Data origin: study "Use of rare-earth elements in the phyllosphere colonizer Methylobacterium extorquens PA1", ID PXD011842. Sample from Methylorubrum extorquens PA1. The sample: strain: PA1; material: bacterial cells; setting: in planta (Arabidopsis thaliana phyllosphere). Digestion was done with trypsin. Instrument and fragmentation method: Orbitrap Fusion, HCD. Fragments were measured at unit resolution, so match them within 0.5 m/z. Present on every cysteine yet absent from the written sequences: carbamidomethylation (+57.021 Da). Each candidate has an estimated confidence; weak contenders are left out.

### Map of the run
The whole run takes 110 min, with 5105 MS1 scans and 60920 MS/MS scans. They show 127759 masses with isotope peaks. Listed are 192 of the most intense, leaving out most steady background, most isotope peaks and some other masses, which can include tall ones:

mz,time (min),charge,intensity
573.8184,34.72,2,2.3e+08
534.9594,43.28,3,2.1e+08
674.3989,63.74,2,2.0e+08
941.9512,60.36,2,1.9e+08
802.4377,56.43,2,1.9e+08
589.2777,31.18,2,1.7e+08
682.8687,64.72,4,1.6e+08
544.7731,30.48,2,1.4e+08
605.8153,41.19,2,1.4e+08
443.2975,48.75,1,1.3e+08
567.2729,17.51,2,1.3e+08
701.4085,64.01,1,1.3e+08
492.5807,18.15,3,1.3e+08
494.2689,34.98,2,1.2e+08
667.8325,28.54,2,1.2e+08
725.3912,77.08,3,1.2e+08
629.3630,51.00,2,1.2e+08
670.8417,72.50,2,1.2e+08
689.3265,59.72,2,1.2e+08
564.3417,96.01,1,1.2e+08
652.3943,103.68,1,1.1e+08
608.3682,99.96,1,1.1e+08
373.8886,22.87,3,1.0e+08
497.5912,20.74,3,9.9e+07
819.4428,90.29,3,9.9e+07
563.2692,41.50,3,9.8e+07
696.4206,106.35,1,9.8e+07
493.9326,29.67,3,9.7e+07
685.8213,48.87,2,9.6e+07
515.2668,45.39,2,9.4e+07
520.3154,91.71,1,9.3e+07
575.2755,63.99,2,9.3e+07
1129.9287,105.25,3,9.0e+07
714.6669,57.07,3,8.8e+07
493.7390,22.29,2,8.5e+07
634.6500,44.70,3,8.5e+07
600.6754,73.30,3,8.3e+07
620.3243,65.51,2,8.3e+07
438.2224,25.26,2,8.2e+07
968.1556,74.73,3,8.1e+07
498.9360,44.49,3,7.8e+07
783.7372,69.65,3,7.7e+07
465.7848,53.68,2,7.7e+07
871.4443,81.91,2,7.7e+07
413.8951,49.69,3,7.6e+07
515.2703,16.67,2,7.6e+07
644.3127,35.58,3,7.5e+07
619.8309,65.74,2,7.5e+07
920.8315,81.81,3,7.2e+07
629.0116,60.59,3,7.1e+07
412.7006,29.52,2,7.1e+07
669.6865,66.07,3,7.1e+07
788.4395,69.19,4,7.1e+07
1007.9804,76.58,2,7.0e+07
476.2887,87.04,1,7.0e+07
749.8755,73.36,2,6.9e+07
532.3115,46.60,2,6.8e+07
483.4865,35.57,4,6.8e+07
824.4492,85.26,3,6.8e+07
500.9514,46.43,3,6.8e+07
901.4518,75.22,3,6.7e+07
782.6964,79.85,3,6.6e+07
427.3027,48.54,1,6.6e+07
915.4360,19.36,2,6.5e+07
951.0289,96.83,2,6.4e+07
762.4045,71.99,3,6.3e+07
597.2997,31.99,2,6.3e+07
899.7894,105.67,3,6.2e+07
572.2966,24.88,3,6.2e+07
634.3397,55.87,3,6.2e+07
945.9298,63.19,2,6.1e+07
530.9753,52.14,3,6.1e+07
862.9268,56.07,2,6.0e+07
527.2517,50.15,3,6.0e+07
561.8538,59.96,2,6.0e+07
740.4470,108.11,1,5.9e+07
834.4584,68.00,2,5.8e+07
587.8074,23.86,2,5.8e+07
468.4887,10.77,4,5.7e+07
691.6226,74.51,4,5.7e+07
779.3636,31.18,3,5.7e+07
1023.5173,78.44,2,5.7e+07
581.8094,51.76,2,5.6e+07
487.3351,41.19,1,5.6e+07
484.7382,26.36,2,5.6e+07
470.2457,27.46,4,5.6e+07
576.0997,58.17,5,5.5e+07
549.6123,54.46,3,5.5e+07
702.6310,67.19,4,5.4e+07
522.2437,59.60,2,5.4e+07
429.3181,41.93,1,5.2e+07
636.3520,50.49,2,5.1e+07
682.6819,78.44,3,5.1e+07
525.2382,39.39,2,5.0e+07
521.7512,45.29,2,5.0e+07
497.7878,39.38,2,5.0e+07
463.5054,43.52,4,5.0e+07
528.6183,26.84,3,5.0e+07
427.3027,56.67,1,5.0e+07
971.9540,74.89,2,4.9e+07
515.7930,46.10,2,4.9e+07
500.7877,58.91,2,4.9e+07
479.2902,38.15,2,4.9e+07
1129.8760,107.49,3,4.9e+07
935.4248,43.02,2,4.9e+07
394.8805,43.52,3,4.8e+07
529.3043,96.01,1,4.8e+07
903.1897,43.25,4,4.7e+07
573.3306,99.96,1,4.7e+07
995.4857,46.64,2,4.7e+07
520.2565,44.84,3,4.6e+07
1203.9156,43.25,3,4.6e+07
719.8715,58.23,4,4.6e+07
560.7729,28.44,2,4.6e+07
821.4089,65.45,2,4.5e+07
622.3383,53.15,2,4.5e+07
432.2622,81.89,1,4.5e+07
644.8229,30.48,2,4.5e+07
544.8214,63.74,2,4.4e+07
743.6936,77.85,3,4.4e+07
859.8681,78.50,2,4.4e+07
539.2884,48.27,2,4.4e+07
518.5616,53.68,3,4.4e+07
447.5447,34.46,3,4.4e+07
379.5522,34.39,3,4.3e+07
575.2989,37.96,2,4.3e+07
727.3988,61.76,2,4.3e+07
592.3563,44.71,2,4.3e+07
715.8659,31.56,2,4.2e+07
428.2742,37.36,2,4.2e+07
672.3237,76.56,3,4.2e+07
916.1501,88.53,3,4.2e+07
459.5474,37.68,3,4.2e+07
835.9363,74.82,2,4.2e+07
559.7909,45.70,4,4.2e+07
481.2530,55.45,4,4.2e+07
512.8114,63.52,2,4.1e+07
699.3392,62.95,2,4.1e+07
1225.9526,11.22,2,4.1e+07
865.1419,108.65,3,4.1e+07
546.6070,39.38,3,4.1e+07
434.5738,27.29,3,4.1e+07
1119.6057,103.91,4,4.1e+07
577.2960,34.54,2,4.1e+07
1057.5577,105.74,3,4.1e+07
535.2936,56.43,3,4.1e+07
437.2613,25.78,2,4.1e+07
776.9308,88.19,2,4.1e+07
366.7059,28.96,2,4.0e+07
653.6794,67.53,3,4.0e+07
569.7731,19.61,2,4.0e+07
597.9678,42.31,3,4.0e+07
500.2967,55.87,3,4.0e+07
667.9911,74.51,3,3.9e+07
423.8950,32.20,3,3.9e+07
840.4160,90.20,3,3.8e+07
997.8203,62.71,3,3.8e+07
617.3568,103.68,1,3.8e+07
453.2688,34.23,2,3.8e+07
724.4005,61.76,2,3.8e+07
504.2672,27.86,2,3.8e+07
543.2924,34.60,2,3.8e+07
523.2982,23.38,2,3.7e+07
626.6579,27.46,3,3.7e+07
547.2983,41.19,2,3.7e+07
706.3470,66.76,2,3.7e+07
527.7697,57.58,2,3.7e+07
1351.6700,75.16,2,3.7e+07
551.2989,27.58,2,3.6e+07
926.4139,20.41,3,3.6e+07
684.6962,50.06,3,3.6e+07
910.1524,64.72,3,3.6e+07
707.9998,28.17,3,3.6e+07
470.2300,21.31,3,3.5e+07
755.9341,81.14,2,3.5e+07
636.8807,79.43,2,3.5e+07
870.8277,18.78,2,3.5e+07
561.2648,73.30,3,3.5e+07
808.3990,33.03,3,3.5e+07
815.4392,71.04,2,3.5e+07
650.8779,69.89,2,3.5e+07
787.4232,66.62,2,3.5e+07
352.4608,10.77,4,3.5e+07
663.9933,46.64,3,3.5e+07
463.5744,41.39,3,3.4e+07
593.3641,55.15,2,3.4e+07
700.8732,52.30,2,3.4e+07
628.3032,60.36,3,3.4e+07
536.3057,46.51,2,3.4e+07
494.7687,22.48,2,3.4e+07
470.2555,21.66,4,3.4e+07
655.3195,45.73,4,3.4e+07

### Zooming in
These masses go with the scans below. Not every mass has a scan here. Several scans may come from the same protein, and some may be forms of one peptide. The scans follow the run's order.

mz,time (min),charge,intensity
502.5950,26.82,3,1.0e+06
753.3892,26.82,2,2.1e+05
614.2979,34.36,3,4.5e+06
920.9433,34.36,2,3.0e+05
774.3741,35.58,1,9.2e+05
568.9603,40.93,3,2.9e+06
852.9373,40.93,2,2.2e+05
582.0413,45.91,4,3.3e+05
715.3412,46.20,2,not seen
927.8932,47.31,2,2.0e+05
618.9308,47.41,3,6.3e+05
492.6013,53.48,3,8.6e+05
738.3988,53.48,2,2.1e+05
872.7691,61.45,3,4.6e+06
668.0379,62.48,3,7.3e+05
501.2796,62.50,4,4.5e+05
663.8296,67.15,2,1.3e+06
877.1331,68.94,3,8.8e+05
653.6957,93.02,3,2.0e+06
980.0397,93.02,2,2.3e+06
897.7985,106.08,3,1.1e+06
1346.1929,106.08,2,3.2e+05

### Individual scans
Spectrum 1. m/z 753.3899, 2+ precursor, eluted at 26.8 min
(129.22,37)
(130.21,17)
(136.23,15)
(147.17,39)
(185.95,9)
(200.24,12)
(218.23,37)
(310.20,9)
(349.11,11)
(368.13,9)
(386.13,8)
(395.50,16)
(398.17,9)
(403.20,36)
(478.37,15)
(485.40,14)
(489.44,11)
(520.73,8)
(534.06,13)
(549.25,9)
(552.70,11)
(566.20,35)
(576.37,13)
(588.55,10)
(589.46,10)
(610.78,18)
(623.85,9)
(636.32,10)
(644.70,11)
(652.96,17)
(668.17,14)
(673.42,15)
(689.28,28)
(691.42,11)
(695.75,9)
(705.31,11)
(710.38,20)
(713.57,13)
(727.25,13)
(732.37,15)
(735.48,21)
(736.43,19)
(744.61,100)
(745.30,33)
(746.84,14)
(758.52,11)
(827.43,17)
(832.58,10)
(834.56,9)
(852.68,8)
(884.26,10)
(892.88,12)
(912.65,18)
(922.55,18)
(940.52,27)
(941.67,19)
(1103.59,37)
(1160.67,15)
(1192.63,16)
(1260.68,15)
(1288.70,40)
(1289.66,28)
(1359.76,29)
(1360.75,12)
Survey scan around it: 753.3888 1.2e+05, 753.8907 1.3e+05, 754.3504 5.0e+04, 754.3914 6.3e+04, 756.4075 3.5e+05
Peak identities:
147.17,y1
218.23,y2
403.20,y4
566.20,y5
922.55,y8
589.46,y10++
485.40,b5
827.43,b8
940.52,b9
1103.59,b10
1288.70,b12
129.22,y1-H2O
200.24,y2-H2O
1260.68,a12
1160.67,b11 or y10-NH3
1359.76,b13 or y13-NH3
744.61,p-H2O++
745.30,p-NH3++
136.23,imm Y
941.67,b9 iso1
1289.66,b12 iso1
Top hit: EAAGRVENIYGQAK
Probability: 99%
Runners-up: none

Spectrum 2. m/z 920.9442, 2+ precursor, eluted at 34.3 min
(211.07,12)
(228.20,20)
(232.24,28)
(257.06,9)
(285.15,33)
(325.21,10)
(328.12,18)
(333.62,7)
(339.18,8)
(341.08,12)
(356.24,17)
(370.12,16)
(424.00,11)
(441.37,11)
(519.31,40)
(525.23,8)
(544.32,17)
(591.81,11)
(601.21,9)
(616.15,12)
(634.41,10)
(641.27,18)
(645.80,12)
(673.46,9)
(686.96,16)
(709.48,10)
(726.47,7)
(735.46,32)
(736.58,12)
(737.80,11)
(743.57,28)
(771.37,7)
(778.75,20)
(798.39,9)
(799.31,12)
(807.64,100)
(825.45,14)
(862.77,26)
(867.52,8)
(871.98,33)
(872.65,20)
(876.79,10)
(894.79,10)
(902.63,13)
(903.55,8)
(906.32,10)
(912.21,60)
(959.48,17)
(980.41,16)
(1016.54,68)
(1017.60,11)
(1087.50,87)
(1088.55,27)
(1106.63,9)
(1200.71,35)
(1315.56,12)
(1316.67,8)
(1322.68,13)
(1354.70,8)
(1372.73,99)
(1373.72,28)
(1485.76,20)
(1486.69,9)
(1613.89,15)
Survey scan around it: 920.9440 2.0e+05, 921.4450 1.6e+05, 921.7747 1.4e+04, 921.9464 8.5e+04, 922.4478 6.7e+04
Peak identities:
232.24,y2
519.31,y5
634.41,y6
735.46,y7
959.48,y9
1016.54,y10
1087.50,y11
544.32,y11++
1200.71,y12
1315.56,y13
1372.73,y14
686.96,y14++
1485.76,y15
743.57,y15++
1613.89,y17
807.64,y17++
228.20,b2
285.15,b3
356.24,b4
641.27,b7
825.45,b9
1106.63,b12
1322.68,b14
1354.70,y14-H2O
339.18,b4-NH3
441.37,a5
726.47,a8
912.21,p-H2O++
736.58,y7 iso1
1017.60,y10 iso1
1088.55,y11 iso1
1316.67,y13 iso1
1373.72,y14 iso1
1486.69,y15 iso1
Top hit: VQGAIGDLAGSHTDSAEGR
Probability: 99%
Runners-up: none

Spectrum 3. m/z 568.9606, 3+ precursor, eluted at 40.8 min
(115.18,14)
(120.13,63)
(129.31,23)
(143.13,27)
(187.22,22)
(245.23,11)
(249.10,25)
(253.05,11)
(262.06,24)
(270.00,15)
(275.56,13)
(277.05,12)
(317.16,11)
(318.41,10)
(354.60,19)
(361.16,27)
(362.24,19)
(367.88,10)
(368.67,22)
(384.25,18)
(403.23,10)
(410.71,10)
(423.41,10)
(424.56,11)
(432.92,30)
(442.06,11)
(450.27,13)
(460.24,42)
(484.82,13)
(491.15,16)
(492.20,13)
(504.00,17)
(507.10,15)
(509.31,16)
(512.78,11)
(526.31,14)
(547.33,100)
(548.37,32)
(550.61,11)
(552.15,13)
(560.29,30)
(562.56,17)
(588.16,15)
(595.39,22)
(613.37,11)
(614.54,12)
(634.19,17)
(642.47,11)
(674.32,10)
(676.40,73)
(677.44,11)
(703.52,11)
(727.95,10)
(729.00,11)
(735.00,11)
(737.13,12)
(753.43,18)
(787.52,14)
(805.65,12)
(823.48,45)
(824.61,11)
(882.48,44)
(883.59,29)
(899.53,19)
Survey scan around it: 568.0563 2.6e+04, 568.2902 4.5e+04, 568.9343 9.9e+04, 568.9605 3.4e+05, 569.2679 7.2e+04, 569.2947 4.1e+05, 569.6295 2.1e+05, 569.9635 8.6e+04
Peak identities:
262.06,y2
361.16,y3
460.24,y4
547.33,y5
676.40,y6
823.48,y7
384.25,b3
595.39,b5
753.43,b7
882.48,b8
432.92,b8-H2O++
120.13,imm F
548.37,y5 iso1
677.44,y6 iso1
824.61,y7 iso1
883.59,b8 iso1
Top hit: IRNPNTGEFESVVSR
Probability: 99%
Runners-up: none

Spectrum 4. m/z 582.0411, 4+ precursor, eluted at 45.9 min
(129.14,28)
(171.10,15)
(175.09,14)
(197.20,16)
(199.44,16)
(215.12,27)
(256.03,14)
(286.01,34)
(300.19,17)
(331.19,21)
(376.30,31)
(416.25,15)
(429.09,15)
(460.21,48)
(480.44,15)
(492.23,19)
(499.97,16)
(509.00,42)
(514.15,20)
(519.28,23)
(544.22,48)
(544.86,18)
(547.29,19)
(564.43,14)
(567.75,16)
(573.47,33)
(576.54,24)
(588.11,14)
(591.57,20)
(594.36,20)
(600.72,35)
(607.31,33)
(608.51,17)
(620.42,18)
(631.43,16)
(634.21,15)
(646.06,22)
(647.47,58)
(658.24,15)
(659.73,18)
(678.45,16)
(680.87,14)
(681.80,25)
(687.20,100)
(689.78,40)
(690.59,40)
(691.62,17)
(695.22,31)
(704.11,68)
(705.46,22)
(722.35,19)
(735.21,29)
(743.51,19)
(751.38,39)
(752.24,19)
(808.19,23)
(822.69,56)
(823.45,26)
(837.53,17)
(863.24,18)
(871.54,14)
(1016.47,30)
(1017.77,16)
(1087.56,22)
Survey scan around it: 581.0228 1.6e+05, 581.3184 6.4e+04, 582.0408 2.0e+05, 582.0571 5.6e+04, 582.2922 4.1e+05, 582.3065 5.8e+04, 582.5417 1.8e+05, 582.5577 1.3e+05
Against scan 2, the neutral mass is about 484.26 Da heavier. Recurring here: scan 2's y5, y6, y7, y10, y11, y11++, y14++ and y15++.
Peak identities:
175.09,y1
519.28,y5
634.21,y6
735.21,y7
480.44,y9++
1016.47,y10
509.00,y10++
1087.56,y11
544.22,y11++
600.72,y12++
658.24,y13++
687.20,y14++
743.51,y15++
871.54,y18++
695.22,y22+++
300.19,b3
751.38,b8-H2O
837.53,b18-H2O++
215.12,a2 or y2-NH3
752.24,b8-H2O iso1
Top hit: ELGGKVQGAIGDLAGSHTDSAEGR
Probability: 99%
Runners-up: none

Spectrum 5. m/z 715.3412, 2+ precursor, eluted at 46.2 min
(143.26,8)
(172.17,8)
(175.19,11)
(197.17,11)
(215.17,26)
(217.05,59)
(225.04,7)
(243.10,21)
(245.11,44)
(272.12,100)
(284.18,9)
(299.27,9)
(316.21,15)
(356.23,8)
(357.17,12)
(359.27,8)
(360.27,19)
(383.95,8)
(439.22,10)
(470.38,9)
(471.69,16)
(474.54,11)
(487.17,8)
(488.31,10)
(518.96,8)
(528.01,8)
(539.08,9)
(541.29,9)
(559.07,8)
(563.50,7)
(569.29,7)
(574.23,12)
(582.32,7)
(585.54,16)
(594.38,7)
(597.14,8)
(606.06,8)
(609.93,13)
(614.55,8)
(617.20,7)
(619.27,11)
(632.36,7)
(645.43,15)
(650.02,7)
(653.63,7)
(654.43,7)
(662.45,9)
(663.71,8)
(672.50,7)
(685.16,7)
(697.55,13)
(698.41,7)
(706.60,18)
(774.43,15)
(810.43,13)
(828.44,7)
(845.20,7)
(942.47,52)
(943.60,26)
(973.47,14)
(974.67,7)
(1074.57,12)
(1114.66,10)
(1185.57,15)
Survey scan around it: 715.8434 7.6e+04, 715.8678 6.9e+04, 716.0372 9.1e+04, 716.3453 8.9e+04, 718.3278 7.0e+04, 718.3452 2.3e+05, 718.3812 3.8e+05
Peak identities:
175.19,y1
360.27,y3
574.23,y5
645.43,y6
774.43,y7
942.47,y9
471.69,y9++
1114.66,y11
1185.57,y12
650.02,y13++
245.11,b2
316.21,b3
488.31,b5
215.17,y2-NH3
356.23,b4-NH3
470.38,b5-H2O
217.05,a2
706.60,p-H2O++
943.60,y9 iso1
Top hit: MLAGDPAEAVDQGR
Probability: 99%
Runners-up: none

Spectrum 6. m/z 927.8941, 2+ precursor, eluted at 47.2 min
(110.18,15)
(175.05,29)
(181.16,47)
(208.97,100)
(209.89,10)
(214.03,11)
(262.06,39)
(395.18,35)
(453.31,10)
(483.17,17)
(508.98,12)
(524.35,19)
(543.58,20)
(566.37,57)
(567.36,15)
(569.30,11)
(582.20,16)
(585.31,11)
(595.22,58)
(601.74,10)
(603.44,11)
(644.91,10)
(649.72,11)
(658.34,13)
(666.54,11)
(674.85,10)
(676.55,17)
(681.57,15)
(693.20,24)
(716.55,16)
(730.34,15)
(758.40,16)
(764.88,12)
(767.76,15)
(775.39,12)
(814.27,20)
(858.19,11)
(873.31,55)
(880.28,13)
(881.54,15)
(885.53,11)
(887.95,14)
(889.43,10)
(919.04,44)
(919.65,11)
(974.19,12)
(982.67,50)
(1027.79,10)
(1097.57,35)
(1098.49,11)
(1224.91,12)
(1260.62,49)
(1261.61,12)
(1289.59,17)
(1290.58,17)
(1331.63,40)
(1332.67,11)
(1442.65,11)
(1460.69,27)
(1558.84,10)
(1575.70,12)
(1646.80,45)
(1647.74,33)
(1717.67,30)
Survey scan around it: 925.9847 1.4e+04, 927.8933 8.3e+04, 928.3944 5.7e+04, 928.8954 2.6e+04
Peak identities:
175.05,y1
453.31,y3
566.37,y4
681.57,y5
881.54,y7
982.67,y8
1097.57,y9
1260.62,y10
1331.63,y11
666.54,y11++
1460.69,y12
1575.70,y13
1646.80,y14
1717.67,y15
208.97,b2
395.18,b4
524.35,b5
595.22,b6
758.40,b7
873.31,b8
1289.59,b12
1442.65,y12-H2O
262.06,b3-H2O
181.16,a2
730.34,a7
919.04,p-H2O++
1098.49,y9 iso1
1261.61,y10 iso1
1290.58,b12 iso1
1332.67,y11 iso1
1647.74,y14 iso1
Top hit: HAADEAYDTAEDIYDR
Probability: 99%
Runners-up: none

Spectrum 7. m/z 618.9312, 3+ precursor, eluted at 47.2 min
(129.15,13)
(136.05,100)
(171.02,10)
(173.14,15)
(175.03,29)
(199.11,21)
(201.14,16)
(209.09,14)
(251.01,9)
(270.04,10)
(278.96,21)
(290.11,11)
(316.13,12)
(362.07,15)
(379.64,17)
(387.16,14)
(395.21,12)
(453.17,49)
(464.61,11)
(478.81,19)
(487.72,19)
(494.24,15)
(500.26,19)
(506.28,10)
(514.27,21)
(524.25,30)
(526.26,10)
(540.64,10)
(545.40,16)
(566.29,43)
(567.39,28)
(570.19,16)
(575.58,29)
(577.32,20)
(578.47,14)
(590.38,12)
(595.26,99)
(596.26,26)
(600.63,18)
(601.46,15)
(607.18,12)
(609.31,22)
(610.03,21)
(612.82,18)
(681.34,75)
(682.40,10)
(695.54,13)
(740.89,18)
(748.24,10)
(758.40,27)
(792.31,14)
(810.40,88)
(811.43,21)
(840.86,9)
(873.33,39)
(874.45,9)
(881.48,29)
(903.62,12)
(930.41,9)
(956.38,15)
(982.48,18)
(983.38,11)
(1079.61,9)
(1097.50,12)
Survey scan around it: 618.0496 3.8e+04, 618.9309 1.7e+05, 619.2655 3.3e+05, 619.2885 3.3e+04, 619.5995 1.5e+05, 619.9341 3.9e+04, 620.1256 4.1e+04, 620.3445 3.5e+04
The same neutral mass as scan 6, in a different charge state and at about the same time. The peaks in common include that scan's b8, y1, y3, y4, y5, y7, y8 and y9.
Peak identities:
175.03,y1
290.11,y2
453.17,y3
566.29,y4
681.34,y5
810.40,y6
881.48,y7
982.48,y8
1097.50,y9
209.09,b2
395.21,b4
524.25,b5
595.26,b6
758.40,b7
379.64,b7++
873.33,b8
487.72,b9++
840.86,b15++
956.38,b9-H2O
478.81,b9-H2O++
514.27,b10-H2O++
136.05,imm Y
596.26,b6 iso1
682.40,y5 iso1
811.43,y6 iso1
874.45,b8 iso1
983.38,y8 iso1
Top hit: HAADEAYDTAEDIYDR
Probability: 99%
Runners-up: none

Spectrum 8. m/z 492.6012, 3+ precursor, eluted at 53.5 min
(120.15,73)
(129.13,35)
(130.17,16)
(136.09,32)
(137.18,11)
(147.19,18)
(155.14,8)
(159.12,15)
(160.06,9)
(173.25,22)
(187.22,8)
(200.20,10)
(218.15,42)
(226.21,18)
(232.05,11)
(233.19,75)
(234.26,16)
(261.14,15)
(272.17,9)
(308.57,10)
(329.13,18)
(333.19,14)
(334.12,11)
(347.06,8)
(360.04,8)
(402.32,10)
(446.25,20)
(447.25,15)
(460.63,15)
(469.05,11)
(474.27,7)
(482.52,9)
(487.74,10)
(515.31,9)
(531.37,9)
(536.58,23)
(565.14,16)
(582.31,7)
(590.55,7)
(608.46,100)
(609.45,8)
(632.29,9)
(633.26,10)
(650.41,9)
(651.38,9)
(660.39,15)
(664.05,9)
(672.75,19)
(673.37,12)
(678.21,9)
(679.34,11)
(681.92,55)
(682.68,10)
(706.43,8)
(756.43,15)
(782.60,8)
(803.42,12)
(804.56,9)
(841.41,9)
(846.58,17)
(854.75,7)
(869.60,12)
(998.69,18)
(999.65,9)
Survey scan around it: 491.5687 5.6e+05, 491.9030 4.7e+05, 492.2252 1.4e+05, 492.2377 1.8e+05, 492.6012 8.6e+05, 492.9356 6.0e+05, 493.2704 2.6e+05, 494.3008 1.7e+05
Peak identities:
147.19,y1
218.15,y2
347.06,y3
531.37,y5
660.39,y6
846.58,y7
487.74,y8++
536.58,y9++
608.46,y11++
681.92,y12++
261.14,b2
129.13,y1-H2O
200.20,y2-H2O
329.13,y3-H2O
233.19,a2
474.27,a5
120.15,imm F
159.12,imm W
Top hit: IFSGPKWEALEAK
Probability: 99%
Runners-up: none

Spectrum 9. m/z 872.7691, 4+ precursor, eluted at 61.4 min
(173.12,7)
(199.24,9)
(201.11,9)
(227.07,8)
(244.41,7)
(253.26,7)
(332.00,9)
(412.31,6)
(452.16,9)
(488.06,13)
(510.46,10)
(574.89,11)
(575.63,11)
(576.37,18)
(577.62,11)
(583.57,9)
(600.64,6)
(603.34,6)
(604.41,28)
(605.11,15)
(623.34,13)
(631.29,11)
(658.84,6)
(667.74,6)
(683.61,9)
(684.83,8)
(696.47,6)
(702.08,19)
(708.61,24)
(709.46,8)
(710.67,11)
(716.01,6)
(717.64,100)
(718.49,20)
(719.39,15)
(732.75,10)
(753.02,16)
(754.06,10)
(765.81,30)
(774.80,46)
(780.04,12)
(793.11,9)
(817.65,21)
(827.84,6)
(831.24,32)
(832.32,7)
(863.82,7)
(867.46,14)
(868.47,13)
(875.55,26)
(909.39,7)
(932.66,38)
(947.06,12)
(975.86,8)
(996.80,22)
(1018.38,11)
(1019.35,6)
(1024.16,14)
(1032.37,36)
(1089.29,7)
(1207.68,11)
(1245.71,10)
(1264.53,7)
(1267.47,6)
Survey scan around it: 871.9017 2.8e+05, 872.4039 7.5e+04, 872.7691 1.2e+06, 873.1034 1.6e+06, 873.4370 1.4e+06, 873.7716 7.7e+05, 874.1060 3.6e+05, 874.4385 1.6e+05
Peak identities: nothing assigned
Top hit: unknown

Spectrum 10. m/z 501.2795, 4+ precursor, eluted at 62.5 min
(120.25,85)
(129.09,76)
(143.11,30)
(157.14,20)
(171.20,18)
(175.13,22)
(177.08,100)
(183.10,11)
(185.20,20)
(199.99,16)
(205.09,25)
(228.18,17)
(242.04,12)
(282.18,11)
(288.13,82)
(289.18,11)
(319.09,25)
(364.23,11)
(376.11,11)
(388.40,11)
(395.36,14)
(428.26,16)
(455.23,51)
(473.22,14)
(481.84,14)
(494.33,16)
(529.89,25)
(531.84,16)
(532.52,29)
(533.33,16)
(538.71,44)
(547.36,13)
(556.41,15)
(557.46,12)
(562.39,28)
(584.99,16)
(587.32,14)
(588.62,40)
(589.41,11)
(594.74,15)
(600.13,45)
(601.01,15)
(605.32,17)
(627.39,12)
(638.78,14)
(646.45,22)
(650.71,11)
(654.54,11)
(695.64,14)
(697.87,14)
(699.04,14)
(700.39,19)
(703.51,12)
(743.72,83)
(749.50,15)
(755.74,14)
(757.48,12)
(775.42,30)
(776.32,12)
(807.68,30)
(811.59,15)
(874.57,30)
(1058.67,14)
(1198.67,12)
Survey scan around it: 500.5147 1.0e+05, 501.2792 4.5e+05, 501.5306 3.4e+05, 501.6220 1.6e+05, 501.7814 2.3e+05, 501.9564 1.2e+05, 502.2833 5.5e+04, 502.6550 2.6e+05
Peak identities:
175.13,y1
288.13,y2
646.45,y5
775.42,y6
388.40,y6++
874.57,y7
494.33,y8++
1058.67,y9
529.89,y9++
650.71,y11++
743.72,y13++
807.68,y14++
538.71,y14+++
600.13,y16+++
205.09,b2
703.51,b7
473.22,b9++
157.14,y1-H2O
757.48,y6-H2O
177.08,a2
120.25,imm F
776.32,y6 iso1
Top hit: GFIAKGELQALVEKDDLR
Probability: 99%
Runners-up: none

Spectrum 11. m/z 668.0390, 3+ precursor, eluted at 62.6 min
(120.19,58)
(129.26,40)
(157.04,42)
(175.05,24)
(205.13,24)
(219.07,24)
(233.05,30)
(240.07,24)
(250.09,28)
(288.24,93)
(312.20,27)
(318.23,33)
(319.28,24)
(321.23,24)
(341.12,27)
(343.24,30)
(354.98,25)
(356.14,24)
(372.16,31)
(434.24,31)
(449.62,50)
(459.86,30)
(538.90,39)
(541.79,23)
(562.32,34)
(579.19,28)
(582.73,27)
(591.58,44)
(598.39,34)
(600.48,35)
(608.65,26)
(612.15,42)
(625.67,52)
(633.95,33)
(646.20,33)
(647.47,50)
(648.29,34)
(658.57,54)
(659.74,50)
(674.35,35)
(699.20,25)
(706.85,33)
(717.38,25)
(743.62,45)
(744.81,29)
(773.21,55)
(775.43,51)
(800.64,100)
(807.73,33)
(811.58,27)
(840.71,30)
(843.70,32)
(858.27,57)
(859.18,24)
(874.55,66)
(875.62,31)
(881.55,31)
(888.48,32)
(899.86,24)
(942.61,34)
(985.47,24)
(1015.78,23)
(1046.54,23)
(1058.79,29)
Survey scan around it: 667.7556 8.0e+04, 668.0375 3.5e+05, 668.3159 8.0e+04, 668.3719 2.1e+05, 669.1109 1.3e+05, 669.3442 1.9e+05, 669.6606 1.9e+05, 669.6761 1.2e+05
Same neutral mass as scan 10, at another charge and at about the same time. Shared peaks include scan 10's y2, y5, y6, y7, y9, y13++, y14++ and y14+++.
Peak identities:
175.05,y1
288.24,y2
646.20,y5
775.43,y6
874.55,y7
1058.79,y9
434.24,y11+++
743.62,y13++
807.73,y14++
538.90,y14+++
899.86,y16++
205.13,b2
318.23,b3
1015.78,b10
800.64,b15++
858.27,b16++
120.19,imm F
875.62,y7 iso1
Top hit: GFIAKGELQALVEKDDLR
Probability: 99%
Runners-up: none

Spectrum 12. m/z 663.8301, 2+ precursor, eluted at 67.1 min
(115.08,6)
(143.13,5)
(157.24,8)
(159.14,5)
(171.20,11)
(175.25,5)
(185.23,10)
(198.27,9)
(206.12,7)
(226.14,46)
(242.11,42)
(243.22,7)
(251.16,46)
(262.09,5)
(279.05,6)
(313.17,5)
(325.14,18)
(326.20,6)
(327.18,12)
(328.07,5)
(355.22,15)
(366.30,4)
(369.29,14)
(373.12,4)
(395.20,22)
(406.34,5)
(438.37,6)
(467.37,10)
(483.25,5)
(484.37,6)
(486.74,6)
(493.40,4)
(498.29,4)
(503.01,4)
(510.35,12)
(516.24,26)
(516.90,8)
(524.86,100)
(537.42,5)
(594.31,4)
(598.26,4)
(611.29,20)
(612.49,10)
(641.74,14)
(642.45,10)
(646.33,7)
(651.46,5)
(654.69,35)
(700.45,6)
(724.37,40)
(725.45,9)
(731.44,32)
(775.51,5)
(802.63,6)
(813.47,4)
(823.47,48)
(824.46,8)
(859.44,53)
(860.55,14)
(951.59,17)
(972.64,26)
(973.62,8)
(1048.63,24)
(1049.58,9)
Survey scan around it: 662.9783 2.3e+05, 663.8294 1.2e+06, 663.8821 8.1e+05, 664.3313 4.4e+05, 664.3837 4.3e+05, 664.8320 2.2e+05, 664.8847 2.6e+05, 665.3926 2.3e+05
Peak identities:
175.25,y1
395.20,y3
510.35,y4
611.29,y5
724.37,y6
823.47,y7
951.59,y8
1048.63,y9
524.86,y9++
279.05,b2
594.31,y5-NH3
467.37,y8-H2O++
262.09,b2-NH3
251.16,a2
654.69,p-H2O++
612.49,y5 iso1
725.45,y6 iso1
824.46,y7 iso1
1049.58,y9 iso1
Top hit: MFPQVLTDGYR
Probability: 99%
Runners-up: none

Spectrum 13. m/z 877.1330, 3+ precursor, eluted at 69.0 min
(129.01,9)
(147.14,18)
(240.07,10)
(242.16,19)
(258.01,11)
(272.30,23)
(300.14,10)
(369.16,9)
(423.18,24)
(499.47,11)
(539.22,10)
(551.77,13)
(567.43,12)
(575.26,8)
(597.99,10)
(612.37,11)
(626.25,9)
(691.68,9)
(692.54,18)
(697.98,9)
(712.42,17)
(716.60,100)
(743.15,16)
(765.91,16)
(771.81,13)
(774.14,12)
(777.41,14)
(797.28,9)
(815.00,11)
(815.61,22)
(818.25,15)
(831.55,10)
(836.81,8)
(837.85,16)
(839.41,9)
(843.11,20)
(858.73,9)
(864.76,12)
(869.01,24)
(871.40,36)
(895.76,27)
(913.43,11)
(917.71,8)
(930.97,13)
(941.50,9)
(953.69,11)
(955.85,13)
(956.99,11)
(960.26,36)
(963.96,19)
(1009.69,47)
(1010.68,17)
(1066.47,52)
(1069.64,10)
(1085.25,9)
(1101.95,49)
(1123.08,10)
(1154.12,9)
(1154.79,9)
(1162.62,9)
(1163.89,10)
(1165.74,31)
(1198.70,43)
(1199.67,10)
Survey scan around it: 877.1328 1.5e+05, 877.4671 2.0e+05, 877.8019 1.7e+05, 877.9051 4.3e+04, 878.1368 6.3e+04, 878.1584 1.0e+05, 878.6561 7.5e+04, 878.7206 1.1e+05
Peak identities:
147.14,y1
423.18,y3
818.25,y7
1162.62,y11
716.60,y13++
774.14,y14++
831.55,y15++
895.76,y16++
960.26,y17++
1009.69,y18++
1066.47,y19++
1101.95,y20++
1165.74,y21++
300.14,b3
612.37,b6
1198.70,b11
963.96,b18++
129.01,y1-H2O
871.40,p-H2O+++
1199.67,b11 iso1
Top hit: GELQALVEKDDLRGVTSNPAIFEK
Probability: 99%
Runners-up: none

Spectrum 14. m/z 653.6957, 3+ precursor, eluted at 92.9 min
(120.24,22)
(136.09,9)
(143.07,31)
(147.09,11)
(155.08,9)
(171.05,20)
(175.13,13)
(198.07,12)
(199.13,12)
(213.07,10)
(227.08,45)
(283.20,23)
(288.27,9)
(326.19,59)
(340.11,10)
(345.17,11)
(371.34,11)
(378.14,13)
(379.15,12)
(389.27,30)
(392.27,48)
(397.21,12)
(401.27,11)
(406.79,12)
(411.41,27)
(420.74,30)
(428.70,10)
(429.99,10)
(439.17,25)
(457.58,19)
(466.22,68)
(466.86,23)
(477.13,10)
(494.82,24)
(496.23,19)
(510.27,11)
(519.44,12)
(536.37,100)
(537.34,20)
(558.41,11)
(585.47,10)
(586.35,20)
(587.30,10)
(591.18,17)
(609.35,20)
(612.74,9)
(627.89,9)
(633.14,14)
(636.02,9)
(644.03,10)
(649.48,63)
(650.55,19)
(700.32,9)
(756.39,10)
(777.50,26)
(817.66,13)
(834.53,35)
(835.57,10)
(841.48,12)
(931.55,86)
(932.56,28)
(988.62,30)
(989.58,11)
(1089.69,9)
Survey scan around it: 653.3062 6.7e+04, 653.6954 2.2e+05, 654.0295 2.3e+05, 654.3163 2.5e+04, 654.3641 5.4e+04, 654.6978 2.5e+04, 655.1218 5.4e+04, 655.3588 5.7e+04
Peak identities:
175.13,y1
288.27,y2
389.27,y3
536.37,y4
649.48,y5
777.50,y6
834.53,y7
931.55,y8
466.22,y8++
988.62,y9
494.82,y9++
1089.69,y10
171.05,b2
397.21,b4
496.23,b5
609.35,b6
756.39,b7
143.07,a2
120.24,imm F
537.34,y4 iso1
650.55,y5 iso1
835.57,y7 iso1
932.56,y8 iso1
989.58,y9 iso1
Top hit: VAPEVIFNTGPGQIFTIR
Probability: 99%
Runners-up: none

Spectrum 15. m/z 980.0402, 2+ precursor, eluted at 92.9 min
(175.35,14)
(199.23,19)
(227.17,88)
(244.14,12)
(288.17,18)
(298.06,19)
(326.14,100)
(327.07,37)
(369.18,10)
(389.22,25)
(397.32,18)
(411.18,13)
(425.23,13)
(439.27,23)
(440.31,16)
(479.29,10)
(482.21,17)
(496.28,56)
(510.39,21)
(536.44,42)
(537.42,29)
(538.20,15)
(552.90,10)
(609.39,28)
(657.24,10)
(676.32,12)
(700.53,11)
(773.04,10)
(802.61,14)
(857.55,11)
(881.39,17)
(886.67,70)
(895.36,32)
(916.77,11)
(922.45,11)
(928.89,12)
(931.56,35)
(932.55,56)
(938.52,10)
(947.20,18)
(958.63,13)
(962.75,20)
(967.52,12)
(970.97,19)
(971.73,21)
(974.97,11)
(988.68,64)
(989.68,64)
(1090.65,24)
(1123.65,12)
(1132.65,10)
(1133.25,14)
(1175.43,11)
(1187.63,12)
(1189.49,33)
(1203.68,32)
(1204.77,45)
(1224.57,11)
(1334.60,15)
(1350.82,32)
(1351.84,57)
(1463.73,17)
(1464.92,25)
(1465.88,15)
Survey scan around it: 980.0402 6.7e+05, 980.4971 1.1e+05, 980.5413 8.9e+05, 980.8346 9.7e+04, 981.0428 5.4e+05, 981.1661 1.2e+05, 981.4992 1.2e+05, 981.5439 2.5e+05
Same neutral mass as scan 14, in a different charge state and at about the same time. Shared peaks include that scan's b5, b6, y1, y2, y3, y4, y8 and y9.
Peak identities:
175.35,y1
288.17,y2
389.22,y3
536.44,y4
931.56,y8
988.68,y9
1203.68,y11
1350.82,y12
1463.73,y13
895.36,y16++
397.32,b4
496.28,b5
609.39,b6
369.18,a4
970.97,p-H2O++
Top hit: VAPEVIFNTGPGQIFTIR
Probability: 99%
Runners-up: none

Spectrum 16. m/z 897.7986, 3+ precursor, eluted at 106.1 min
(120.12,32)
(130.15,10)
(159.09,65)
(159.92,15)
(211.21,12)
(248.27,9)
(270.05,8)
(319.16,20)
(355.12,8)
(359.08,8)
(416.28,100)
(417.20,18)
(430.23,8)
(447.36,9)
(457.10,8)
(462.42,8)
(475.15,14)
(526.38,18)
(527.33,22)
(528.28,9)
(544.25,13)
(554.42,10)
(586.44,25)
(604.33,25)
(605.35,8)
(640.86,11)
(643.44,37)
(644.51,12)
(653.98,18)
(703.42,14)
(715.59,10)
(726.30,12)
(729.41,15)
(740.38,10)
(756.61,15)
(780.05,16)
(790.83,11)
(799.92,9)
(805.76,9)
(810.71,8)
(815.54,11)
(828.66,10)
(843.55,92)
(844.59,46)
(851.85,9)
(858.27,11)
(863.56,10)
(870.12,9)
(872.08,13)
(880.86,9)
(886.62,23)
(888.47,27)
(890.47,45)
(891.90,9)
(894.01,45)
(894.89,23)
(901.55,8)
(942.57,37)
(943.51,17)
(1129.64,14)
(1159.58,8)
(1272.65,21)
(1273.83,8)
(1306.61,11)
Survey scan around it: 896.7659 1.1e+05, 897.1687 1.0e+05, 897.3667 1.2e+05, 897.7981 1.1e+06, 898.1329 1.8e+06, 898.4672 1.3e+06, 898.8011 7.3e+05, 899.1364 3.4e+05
Peak identities:
248.27,y2
319.16,y3
416.28,y4
544.25,y5
643.44,y6
756.61,y7
843.55,y8
942.57,y9
1272.65,y12
475.15,b6
604.33,b7
901.55,b10
1159.58,b13
1306.61,b14
653.98,b14++
130.15,y1-NH3
526.38,y5-H2O
527.33,y5-NH3
1129.64,b23-H2O++
891.90,p-H2O+++
120.12,imm F
159.09,imm W
417.20,y4 iso1
528.28,y5-NH3 iso1
605.35,b7 iso1
644.51,y6 iso1
844.59,y8 iso1
943.51,y9 iso1
1273.83,y12 iso1
Top hit: AAGFGAEPLSSGNFIGSWVSLVQPATK
Probability: 99%
Runners-up: none

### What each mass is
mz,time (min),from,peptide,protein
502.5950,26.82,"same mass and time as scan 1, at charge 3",EAAGRVENIYGQAK,CsbD family protein (A0A1P8QU50)
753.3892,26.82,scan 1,EAAGRVENIYGQAK,CsbD family protein (A0A1P8QU50)
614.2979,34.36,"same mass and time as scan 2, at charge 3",VQGAIGDLAGSHTDSAEGR,CsbD family protein (A0A1P8QU50)
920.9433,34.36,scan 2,VQGAIGDLAGSHTDSAEGR,CsbD family protein (A0A1P8QU50)
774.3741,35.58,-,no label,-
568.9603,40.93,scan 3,IRNPNTGEFESVVSR,Carbonic anhydrase (A0A1S1P8B6)
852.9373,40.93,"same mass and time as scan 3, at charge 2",IRNPNTGEFESVVSR,Carbonic anhydrase (A0A1S1P8B6)
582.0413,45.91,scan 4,ELGGKVQGAIGDLAGSHTDSAEGR,CsbD family protein (A0A1P8QU50)
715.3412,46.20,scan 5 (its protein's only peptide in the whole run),MLAGDPAEAVDQGR,AI-2E family transporter (A0AAX3WD98) (rests on one peptide)
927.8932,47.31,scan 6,HAADEAYDTAEDIYDR,CsbD family protein (A0A1P8QU50)
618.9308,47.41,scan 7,HAADEAYDTAEDIYDR,CsbD family protein (A0A1P8QU50)
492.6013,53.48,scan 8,IFSGPKWEALEAK,a variant or close relative of tal
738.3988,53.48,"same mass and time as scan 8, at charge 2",IFSGPKWEALEAK,a variant or close relative of tal
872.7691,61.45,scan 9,no label,-
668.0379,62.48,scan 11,GFIAKGELQALVEKDDLR,tal
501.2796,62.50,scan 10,GFIAKGELQALVEKDDLR,tal
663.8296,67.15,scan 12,MFPQVLTDGYR,Carbonic anhydrase (A0A1S1P8B6)
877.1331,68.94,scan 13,GELQALVEKDDLRGVTSNPAIFEK,tal
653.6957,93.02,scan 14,VAPEVIFNTGPGQIFTIR,Carbonic anhydrase (A0A1S1P8B6)
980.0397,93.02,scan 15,VAPEVIFNTGPGQIFTIR,Carbonic anhydrase (A0A1S1P8B6)
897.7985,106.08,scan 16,AAGFGAEPLSSGNFIGSWVSLVQPATK,Carbonic anhydrase (A0A1S1P8B6)
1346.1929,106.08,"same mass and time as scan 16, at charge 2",AAGFGAEPLSSGNFIGSWVSLVQPATK,Carbonic anhydrase (A0A1S1P8B6)

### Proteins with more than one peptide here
- Scans 1, 2, 4, 6 and 7: 4 peptides of CsbD family protein (KEC54_14145, A0A1P8QU50, Methylorubrum extorquens). These scans cover residues 13-36, 39-52 and 57-72 of its 110 residues.
- Scans 3, 12, 14, 15 and 16: 4 peptides of Carbonic anhydrase (BK022_14205, A0A1S1P8B6, Methylorubrum extorquens). These scans cover residues 1-11, 47-64, 111-137 and 198-212 of its 228 residues.
- Scans 8, 10, 11 and 13: 3 peptides of Transaldolase (tal, A0A2N9AJL0, Methylorubrum extorquens) or of its close relatives.